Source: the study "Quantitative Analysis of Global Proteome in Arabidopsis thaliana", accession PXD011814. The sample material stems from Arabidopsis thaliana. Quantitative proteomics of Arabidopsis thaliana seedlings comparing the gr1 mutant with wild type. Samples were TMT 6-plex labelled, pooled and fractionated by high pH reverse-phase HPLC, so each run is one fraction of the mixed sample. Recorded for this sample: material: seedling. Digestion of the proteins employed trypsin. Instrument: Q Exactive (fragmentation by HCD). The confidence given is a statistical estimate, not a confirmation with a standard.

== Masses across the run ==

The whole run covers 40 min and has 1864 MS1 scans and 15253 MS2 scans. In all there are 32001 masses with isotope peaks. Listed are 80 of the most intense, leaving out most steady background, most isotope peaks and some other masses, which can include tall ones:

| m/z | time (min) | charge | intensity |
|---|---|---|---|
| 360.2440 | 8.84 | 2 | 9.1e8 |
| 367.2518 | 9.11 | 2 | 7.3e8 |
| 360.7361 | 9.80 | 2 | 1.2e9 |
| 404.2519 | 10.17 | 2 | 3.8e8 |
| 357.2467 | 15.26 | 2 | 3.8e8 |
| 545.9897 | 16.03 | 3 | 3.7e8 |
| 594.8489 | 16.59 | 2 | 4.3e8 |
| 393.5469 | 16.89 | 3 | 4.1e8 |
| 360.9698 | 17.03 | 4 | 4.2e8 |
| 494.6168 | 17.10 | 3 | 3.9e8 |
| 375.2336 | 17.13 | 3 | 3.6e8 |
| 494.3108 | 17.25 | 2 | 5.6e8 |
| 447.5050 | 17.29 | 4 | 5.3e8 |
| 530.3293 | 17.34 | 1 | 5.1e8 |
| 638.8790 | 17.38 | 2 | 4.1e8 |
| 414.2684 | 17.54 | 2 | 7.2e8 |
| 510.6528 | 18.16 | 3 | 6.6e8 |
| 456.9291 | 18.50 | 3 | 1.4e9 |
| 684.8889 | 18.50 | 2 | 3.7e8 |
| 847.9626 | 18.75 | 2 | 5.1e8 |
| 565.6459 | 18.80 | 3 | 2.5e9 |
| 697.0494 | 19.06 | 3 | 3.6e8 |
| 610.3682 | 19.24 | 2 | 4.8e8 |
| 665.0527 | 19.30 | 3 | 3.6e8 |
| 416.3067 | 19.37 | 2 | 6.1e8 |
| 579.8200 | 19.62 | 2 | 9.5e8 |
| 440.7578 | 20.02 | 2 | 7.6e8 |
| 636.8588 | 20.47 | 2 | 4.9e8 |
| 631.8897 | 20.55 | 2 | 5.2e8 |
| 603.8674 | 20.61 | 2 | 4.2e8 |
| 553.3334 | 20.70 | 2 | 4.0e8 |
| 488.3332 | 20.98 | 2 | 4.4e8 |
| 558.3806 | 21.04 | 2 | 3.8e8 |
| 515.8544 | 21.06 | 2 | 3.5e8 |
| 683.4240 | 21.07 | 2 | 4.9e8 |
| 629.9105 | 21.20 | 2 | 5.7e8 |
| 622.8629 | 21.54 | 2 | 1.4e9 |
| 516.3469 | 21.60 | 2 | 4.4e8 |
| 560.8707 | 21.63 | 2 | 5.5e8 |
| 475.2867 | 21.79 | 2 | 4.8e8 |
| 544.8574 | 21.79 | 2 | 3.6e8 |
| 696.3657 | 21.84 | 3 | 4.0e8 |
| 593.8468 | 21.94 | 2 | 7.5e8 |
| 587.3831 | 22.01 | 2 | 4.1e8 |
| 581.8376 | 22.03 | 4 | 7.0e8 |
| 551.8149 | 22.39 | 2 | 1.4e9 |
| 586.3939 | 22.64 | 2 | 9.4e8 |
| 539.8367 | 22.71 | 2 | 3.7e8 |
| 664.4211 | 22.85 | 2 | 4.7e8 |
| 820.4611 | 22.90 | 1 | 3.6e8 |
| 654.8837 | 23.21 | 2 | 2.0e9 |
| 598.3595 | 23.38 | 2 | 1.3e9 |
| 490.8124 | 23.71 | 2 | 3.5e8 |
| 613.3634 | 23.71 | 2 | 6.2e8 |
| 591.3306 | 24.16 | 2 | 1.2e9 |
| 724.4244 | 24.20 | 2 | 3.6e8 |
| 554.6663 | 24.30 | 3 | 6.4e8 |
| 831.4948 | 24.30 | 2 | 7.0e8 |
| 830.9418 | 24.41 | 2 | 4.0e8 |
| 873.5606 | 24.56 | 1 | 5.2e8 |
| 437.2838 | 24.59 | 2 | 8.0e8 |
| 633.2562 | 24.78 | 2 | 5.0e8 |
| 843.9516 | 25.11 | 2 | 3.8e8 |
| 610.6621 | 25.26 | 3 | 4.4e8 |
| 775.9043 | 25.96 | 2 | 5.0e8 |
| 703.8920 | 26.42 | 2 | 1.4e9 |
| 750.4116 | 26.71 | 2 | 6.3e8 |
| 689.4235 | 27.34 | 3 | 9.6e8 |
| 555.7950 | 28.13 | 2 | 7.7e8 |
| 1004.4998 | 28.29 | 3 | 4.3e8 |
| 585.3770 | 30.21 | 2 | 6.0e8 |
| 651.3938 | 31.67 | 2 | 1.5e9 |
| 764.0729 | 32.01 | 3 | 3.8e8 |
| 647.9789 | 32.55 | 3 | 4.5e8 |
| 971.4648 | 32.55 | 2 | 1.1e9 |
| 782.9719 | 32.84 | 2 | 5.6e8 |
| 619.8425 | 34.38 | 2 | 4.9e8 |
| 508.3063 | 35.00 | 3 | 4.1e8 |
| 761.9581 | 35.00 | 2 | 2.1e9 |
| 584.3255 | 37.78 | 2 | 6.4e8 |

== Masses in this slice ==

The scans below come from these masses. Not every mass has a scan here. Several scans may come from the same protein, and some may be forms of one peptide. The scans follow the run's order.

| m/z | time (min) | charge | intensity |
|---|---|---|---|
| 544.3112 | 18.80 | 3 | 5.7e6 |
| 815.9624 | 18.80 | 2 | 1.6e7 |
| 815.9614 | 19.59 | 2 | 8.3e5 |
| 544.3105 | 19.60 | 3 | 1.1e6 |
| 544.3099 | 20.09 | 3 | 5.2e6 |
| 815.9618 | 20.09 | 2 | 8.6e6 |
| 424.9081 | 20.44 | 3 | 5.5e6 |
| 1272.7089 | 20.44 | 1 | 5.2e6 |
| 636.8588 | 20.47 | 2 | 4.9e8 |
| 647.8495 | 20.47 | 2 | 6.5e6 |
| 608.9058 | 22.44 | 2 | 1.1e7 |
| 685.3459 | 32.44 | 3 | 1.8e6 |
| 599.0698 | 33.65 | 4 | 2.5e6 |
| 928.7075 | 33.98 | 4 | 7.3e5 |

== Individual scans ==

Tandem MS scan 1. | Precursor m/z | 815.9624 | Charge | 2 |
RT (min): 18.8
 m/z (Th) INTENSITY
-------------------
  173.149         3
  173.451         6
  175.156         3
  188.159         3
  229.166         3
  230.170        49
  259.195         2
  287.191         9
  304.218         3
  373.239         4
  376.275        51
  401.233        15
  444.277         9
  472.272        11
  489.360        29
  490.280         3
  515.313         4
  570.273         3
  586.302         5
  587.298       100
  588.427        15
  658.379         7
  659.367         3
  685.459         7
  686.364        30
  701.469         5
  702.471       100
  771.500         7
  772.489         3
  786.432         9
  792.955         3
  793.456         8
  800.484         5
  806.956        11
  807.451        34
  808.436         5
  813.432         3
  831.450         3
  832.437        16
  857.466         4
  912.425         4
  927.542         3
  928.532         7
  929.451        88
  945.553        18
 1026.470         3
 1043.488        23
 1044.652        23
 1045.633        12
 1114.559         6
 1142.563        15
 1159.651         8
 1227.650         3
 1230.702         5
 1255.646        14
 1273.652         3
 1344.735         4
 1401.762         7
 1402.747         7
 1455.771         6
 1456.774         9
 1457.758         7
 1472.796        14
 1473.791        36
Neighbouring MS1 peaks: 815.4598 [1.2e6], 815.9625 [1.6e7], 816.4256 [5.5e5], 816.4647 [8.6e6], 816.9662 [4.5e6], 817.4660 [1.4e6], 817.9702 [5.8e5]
Assignments:
376.275	y1
489.360	y2
588.427	y3
702.471	y4
945.553	y6
1159.651	y8
1344.735	y10
287.191	b1
401.233	b2
472.272	b3
587.298	b4
686.364	b5
929.451	b7
1043.488	b8
1142.563	b9
1255.646	b10
928.532	y6-NH3
570.273	b4-NH3
912.425	b7-NH3
1026.470	b8-NH3
259.195	a1
373.239	a2
444.277	a3
1227.650	a10
806.956	parent-H2O^2+
807.451	parent-NH3^2+
230.170	whole tag
Candidate: [TMT6plex]-GNADVQN[Deamidated]NVLK[TMT6plex] (prob. 99%)
From: Glycine dehydrogenase (decarboxylating) 1, mitochondrial (GLDP1, Q94B78)

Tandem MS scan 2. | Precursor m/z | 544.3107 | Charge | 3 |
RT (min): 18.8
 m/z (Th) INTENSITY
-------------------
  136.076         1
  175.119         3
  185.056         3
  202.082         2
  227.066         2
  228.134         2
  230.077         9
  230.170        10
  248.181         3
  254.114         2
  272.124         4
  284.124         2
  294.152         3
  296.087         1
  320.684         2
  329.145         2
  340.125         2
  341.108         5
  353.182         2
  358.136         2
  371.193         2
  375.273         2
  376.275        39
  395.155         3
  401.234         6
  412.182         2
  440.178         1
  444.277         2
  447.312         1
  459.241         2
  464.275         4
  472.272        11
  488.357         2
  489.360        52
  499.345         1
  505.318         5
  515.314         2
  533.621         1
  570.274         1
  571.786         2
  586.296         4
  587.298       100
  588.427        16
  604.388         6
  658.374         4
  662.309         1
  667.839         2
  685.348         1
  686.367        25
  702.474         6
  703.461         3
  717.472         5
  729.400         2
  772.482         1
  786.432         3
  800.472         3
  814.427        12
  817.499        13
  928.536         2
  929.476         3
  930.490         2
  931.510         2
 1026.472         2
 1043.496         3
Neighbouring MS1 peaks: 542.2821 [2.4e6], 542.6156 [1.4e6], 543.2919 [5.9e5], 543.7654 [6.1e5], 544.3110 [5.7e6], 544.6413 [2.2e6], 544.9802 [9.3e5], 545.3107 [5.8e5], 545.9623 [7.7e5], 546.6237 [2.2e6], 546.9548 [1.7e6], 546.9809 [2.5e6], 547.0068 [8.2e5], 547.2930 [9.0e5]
Same neutral mass as scan 1, at another charge and at about the same time. A modification may sit on another residue here, which would move the fragments between the two sites. The peaks in common include that scan's b2, b3, b4, b5, b8, y1, y2 and y3.
Assignments:
376.275	y1
489.360	y2
588.427	y3
703.461	y4
817.499	y5
401.234	b2
472.272	b3
587.298	b4
686.367	b5
814.427	b6
1043.496	b8
800.472	y5-NH3
928.536	y6-NH3
570.274	b4-NH3
1026.472	b8-NH3
444.277	a3
658.374	a5
786.432	a6
202.082	int. NN[Deamidated]-CO
228.134	int. VQ
230.077	int. NN[Deamidated]
329.145	int. NN[Deamidated]V
358.136	int. QNN[Deamidated]
230.170	whole tag
Candidate: [TMT6plex]-GNADVQNN[Deamidated]VLK[TMT6plex] (prob. 55%) / [TMT6plex]-GNADVQN[Deamidated]NVLK[TMT6plex] (prob. 45%)
From: Glycine dehydrogenase (decarboxylating) 1, mitochondrial (GLDP1, Q94B78)

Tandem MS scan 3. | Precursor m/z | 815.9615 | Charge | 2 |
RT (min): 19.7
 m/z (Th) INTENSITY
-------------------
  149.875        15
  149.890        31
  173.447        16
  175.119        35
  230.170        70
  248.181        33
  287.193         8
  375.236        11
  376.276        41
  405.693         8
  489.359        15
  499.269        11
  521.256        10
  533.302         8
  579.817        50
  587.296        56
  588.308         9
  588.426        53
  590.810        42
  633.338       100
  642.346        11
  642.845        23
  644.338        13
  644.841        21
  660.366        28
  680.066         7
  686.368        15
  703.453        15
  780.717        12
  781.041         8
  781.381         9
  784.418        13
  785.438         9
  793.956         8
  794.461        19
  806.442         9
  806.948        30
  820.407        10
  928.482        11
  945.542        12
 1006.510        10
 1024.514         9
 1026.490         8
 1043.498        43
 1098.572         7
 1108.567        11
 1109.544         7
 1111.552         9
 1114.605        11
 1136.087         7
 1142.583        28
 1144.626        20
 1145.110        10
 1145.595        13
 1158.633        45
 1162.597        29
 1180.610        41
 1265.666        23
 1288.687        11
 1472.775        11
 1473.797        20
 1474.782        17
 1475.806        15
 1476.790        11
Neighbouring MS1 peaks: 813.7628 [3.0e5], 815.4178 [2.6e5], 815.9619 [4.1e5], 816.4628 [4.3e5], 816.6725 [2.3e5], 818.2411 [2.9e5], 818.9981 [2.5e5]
The same precursor as scan 1. A modification may sit on another residue here, which would move the fragments between the two sites. Shared peaks include scan 1's b4, b5, b8, b9, y1, y2, y3 and y6.
Assignments:
376.276	y1
489.359	y2
588.426	y3
703.453	y4
945.542	y6
287.193	b1
587.296	b4
686.368	b5
928.482	b7
1043.498	b8
1142.583	b9
806.948	parent-H2O^2+
230.170	whole tag
Candidate: [TMT6plex]-GNADVQNN[Deamidated]VLK[TMT6plex] (prob. 99%)
From: Glycine dehydrogenase (decarboxylating) 1, mitochondrial (GLDP1, Q94B78)

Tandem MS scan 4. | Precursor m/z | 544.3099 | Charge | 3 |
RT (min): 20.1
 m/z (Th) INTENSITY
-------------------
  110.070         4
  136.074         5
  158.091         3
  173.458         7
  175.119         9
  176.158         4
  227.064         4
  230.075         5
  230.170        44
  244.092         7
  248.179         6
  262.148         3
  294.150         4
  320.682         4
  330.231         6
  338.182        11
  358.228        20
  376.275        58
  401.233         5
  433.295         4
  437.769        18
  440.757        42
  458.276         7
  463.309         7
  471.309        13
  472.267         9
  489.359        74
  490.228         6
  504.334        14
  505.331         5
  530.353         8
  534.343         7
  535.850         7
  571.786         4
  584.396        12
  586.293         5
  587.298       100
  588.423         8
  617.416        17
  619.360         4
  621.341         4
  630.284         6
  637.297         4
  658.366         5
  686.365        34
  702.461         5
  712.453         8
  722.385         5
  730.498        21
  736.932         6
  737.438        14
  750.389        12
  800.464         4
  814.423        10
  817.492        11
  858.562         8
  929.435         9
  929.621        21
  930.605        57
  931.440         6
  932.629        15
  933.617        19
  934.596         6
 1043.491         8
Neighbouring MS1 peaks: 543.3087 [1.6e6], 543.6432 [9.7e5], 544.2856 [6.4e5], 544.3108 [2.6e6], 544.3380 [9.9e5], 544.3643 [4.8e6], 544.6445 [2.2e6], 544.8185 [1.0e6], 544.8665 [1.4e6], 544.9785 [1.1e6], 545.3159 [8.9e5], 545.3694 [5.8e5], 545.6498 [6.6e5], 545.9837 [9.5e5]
Same neutral mass as scan 3, at another charge and at about the same time. A modification may sit on another residue here, which would move the fragments between the two sites. Shared peaks include that scan's b4, b5, b8, y1, y2 and y3.
Assignments:
376.275	y1
489.359	y2
588.423	y3
702.461	y4
817.492	y5
401.233	b2
472.267	b3
587.298	b4
686.365	b5
814.423	b6
929.435	b7
1043.491	b8
800.464	y5-NH3
658.366	a5
230.170	whole tag
Candidate: [TMT6plex]-GNADVQN[Deamidated]NVLK[TMT6plex] (prob. 95%)
From: Glycine dehydrogenase (decarboxylating) 1, mitochondrial (GLDP1, Q94B78)

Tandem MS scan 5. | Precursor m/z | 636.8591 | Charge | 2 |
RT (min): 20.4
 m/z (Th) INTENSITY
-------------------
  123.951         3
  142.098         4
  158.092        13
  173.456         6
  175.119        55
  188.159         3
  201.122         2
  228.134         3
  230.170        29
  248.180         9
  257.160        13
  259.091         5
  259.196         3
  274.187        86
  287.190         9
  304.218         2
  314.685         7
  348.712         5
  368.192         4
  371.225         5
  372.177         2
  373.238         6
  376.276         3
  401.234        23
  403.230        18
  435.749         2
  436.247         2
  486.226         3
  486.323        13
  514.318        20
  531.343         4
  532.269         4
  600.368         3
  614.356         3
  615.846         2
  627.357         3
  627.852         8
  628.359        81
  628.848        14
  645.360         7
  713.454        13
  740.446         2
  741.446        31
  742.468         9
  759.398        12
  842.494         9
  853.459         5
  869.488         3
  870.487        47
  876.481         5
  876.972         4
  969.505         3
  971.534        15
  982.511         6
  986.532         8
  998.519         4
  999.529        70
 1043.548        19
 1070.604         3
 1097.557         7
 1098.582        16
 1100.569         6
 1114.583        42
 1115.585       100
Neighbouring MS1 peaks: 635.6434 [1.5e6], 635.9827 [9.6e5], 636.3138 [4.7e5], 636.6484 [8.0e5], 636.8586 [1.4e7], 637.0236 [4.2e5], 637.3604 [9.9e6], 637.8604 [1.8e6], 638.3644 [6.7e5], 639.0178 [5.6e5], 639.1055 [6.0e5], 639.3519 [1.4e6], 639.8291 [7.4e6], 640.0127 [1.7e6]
Assignments:
175.119	y1
274.187	y2
403.230	y3
532.269	y4
645.360	y5
759.398	y6
986.532	y8
287.190	b1
401.234	b2
514.318	b3
628.359	b4
741.446	b5
870.487	b6
999.529	b7
158.092	y1-NH3
257.160	y2-NH3
969.505	y8-NH3
853.459	b6-NH3
982.511	b7-NH3
259.196	a1
373.238	a2
486.323	a3
600.368	a4
713.454	a5
842.494	a6
971.534	a7
627.852	parent-H2O^2+
228.134	int. NI
259.091	int. EE
372.177	int. IEE
230.170	whole tag
Candidate: [TMT6plex]-GNINIEEVR (prob. 99%)
From: Glycine dehydrogenase (decarboxylating) 1, mitochondrial (GLDP1, Q94B78)

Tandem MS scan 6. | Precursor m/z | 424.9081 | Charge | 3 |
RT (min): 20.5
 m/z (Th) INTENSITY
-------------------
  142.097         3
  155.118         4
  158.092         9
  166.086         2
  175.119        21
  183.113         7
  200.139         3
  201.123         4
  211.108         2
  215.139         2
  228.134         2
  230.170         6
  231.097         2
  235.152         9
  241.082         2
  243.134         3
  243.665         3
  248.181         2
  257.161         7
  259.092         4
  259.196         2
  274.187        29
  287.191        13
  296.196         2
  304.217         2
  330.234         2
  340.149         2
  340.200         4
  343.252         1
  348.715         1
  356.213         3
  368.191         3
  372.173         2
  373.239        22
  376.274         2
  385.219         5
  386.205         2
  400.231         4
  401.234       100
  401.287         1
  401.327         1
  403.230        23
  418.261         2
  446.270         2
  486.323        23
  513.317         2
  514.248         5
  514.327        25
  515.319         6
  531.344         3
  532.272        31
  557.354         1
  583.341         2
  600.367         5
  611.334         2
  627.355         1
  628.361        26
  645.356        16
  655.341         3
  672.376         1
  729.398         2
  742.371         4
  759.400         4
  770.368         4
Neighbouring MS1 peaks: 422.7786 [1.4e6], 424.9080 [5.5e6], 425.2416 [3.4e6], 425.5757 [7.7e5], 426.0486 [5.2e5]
The same neutral mass as scan 5, at another charge and at about the same time. Shared peaks include scan 5's b2, b4, y1, y2, y3, y4, y5 and y6.
Assignments:
175.119	y1
274.187	y2
403.230	y3
532.272	y4
645.356	y5
759.400	y6
287.191	b1
401.234	b2
628.361	b4
158.092	y1-NH3
257.161	y2-NH3
385.219	y3-H2O
386.205	y3-NH3
742.371	y6-NH3
611.334	b4-NH3
259.196	a1
373.239	a2
486.323	a3
600.367	a4
200.139	int. NI-CO
215.139	int. IE-CO
228.134	int. NI
231.097	int. EE-CO
241.082	int. EE-H2O
243.134	int. IE
259.092	int. EE
372.173	int. IEE
230.170	whole tag
Candidate: [TMT6plex]-GNINIEEVR (prob. 99%)
From: Glycine dehydrogenase (decarboxylating) 1, mitochondrial (GLDP1, Q94B78)

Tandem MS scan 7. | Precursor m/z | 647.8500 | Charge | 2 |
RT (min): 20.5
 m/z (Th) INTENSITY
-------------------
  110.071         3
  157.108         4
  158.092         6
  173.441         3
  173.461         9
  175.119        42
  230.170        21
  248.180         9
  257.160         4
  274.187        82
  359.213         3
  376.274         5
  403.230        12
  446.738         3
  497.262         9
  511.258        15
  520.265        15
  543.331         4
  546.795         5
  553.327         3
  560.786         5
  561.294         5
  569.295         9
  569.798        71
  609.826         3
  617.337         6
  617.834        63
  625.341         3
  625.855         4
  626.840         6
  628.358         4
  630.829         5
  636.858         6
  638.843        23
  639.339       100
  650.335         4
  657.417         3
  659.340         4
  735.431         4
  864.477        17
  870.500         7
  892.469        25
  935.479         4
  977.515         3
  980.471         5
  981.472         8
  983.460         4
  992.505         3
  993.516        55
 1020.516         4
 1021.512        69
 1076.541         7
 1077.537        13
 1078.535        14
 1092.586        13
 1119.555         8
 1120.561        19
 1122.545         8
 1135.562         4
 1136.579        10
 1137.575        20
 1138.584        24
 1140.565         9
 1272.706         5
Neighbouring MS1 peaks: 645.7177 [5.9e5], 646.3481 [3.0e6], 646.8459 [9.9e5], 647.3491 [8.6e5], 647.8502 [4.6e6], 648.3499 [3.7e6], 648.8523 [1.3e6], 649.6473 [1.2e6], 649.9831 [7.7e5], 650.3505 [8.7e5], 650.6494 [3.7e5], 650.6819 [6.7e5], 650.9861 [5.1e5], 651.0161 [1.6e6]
Against scan 5, the neutral mass is about 21.98 Da heavier. Recurring here: that scan's b4, y1, y2 and y3. Shifted by that mass: scan 5's b6 to 892.469, b7 to 1021.512.
Assignments:
175.119	y1
274.187	y2
403.230	y3
628.358	b4
892.469	b6
1021.512	b7
157.108	y1-H2O
158.092	y1-NH3
257.160	y2-NH3
864.477	a6
993.516	a7
638.843	parent-H2O^2+
639.339	parent-NH3^2+
230.170	whole tag
Candidate: [TMT6plex]-GNINIEEVR and a sodium ion in place of a proton (+21.982 Da), position not fixed by the fragments (prob. 90%)
From: Glycine dehydrogenase (decarboxylating) 1, mitochondrial (GLDP1, Q94B78)

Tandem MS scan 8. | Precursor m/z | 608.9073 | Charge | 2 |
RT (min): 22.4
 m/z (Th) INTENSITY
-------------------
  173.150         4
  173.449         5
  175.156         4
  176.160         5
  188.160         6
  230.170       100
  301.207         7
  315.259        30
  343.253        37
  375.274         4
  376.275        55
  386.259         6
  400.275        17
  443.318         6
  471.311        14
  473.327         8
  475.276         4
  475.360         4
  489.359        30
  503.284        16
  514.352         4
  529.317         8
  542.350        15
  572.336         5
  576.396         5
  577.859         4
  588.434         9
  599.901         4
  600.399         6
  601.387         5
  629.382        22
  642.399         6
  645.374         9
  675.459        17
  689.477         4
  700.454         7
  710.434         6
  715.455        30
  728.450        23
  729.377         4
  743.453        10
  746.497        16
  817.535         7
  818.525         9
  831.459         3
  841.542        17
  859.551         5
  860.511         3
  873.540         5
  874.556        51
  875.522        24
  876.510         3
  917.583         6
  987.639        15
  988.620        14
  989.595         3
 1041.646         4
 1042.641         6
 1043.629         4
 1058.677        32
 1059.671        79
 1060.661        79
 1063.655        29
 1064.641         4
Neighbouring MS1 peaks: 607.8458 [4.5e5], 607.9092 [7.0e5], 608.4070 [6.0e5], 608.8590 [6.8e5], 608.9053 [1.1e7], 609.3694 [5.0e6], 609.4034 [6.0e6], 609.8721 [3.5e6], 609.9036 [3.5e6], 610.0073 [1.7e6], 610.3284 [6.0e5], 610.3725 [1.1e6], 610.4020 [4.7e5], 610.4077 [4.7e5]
Assignments:
376.275	y1
489.359	y2
675.459	y4
746.497	y5
817.535	y6
874.556	y7
343.253	b1
400.275	b2
471.311	b3
542.350	b4
629.382	b5
728.450	b6
710.434	b6-H2O
315.259	a1
443.318	a3
514.352	a4
601.387	a5
700.454	a6
599.901	parent-H2O^2+
230.170	whole tag
Candidate: [TMT6plex]-IGAASVIK[TMT6plex] (prob. 99%)
From: Pyruvate kinase (At5g63680, Q0WN17)

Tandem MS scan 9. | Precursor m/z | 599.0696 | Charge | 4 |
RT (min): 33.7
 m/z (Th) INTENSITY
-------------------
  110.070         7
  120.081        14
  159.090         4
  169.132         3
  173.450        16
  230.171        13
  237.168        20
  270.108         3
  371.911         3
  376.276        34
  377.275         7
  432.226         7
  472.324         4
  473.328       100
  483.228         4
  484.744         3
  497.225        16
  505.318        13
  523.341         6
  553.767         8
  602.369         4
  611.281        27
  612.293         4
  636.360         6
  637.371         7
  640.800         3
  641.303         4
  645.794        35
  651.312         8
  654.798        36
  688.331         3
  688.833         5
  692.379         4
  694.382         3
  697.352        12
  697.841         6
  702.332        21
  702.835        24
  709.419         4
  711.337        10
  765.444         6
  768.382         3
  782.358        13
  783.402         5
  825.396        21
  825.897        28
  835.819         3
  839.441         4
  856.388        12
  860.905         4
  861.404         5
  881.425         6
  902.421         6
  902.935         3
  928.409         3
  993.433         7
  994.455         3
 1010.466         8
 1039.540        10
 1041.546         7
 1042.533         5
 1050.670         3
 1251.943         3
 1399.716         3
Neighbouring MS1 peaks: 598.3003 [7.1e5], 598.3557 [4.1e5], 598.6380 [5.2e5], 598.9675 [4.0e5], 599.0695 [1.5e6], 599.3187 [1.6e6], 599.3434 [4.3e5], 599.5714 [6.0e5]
Assignments:
376.276	y1
473.328	y2
237.168	y2^2+
856.388	b5
993.433	b6
497.225	b6^2+
553.767	b7^2+
611.281	b8^2+
654.798	b9^2+
711.337	b10^2+
825.396	b12^2+
860.905	b13^2+
645.794	b9-H2O^2+
702.332	b10-H2O^2+
902.421	b14-H2O^2+
110.070	H immonium
120.081	F immonium
230.171	whole tag
702.835	b10-H2O^2+ isotope
825.897	b12^2+ isotope
861.404	b13^2+ isotope
Candidate: [TMT6plex]-FC[Carbamidomethyl]GFDHIDSLIDATVPK[TMT6plex] (prob. 99%)
From: Glycine dehydrogenase (decarboxylating) 1, mitochondrial (GLDP1, Q94B78)
Apparently also in the isolation window: [TMT6plex]-YEEMVEFMEK[TMT6plex] (3+), giving y2 505.318, y3 636.360, b4 782.358, b5 881.425, b6 1010.466

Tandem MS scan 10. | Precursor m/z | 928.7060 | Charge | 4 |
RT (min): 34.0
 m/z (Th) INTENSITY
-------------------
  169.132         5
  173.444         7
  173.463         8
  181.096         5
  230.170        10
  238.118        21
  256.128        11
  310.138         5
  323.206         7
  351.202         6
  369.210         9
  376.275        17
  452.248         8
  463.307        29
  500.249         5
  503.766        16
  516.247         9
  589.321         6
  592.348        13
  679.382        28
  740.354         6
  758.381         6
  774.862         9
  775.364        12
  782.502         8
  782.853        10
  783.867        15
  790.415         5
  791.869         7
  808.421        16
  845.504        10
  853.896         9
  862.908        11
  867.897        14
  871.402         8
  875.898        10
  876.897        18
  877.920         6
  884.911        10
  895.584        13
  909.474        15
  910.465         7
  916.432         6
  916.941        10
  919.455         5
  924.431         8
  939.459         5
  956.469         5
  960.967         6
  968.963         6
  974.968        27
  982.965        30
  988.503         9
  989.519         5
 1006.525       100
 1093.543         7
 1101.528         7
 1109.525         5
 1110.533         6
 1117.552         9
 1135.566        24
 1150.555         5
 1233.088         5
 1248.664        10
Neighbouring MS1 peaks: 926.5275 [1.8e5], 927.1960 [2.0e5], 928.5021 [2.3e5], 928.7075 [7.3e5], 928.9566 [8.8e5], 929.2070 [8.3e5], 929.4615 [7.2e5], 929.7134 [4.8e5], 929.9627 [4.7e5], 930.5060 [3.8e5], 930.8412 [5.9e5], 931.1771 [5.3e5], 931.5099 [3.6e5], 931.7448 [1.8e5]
Assignments:
376.275	y1
463.307	y2
592.348	y3
679.382	y4
808.421	y5
909.474	y6
1006.525	y7
503.766	y7^2+
1135.566	y8
1248.664	y9
919.455	y23^3+
589.321	b3
956.469	b6
1093.543	b7
1150.555	b8
740.354	b11^2+
783.867	b12^2+
876.897	b13^2+
974.968	b15^2+
790.415	y5-H2O
988.503	y7-H2O
1117.552	y8-H2O
774.862	b12-H2O^2+
867.897	b13-H2O^2+
916.432	b14-H2O^2+
238.118	int. GPT-H2O
256.128	int. GPT
351.202	int. PVPG
369.210	int. PGTL
452.248	int. PVPGT
516.247	int. PGTLM[Oxidation]
230.170	whole tag
775.364	b12-H2O^2+ isotope
916.941	b14-H2O^2+ isotope
Candidate: [TMT6plex]-LMDYGFHGPTMSWPVPGTLM[Oxidation]IEPTESESK[TMT6plex] (prob. 75%) / [TMT6plex]-LMDYGFHGPTM[Oxidation]SWPVPGTLMIEPTESESK[TMT6plex] (prob. 20%)
From: Glycine dehydrogenase (decarboxylating) 1, mitochondrial (GLDP1, Q94B78) (or a close relative)

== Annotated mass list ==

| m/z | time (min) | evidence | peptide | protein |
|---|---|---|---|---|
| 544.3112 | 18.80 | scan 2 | [TMT6plex]-GNADVQNN[Deamidated]VLK[TMT6plex] (site uncertain) | GLDP1 |
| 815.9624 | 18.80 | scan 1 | [TMT6plex]-GNADVQN[Deamidated]NVLK[TMT6plex] | GLDP1 |
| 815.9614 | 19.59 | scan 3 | [TMT6plex]-GNADVQNN[Deamidated]VLK[TMT6plex] | GLDP1 |
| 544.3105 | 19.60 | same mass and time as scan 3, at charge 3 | [TMT6plex]-GNADVQNN[Deamidated]VLK[TMT6plex] | GLDP1 |
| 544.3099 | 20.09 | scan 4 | [TMT6plex]-GNADVQN[Deamidated]NVLK[TMT6plex] | GLDP1 |
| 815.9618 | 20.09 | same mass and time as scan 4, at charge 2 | [TMT6plex]-GNADVQN[Deamidated]NVLK[TMT6plex] | GLDP1 |
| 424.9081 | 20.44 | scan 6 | [TMT6plex]-GNINIEEVR | GLDP1 |
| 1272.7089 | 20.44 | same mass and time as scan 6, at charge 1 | [TMT6plex]-GNINIEEVR | GLDP1 |
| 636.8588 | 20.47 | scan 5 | [TMT6plex]-GNINIEEVR | GLDP1 |
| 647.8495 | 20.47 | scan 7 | [TMT6plex]-GNINIEEVR + a sodium ion in place of a proton (+21.982 Da) (site open) | GLDP1 |
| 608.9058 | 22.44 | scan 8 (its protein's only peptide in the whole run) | [TMT6plex]-IGAASVIK[TMT6plex] | Pyruvate kinase (Q0WN17) (rests on one peptide) |
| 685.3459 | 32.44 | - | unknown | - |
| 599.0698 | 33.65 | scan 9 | [TMT6plex]-FC[Carbamidomethyl]GFDHIDSLIDATVPK[TMT6plex] | GLDP1 |
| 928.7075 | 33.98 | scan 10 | [TMT6plex]-LMDYGFHGPTMSWPVPGTLM[Oxidation]IEPTESESK[TMT6plex] (site uncertain) | GLDP1 (or a close relative) |

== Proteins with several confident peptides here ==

- Scans 1, 2, 3, 4, 5, 6, 7, 9 and 10: 4 peptides of Glycine dehydrogenase (decarboxylating) 1, mitochondrial (GLDP1, Q94B78). These scans cover residues 97-113, 694-702, 908-936 and 959-969 of its 1037 residues. 1 of the peptides could also come from a close relative.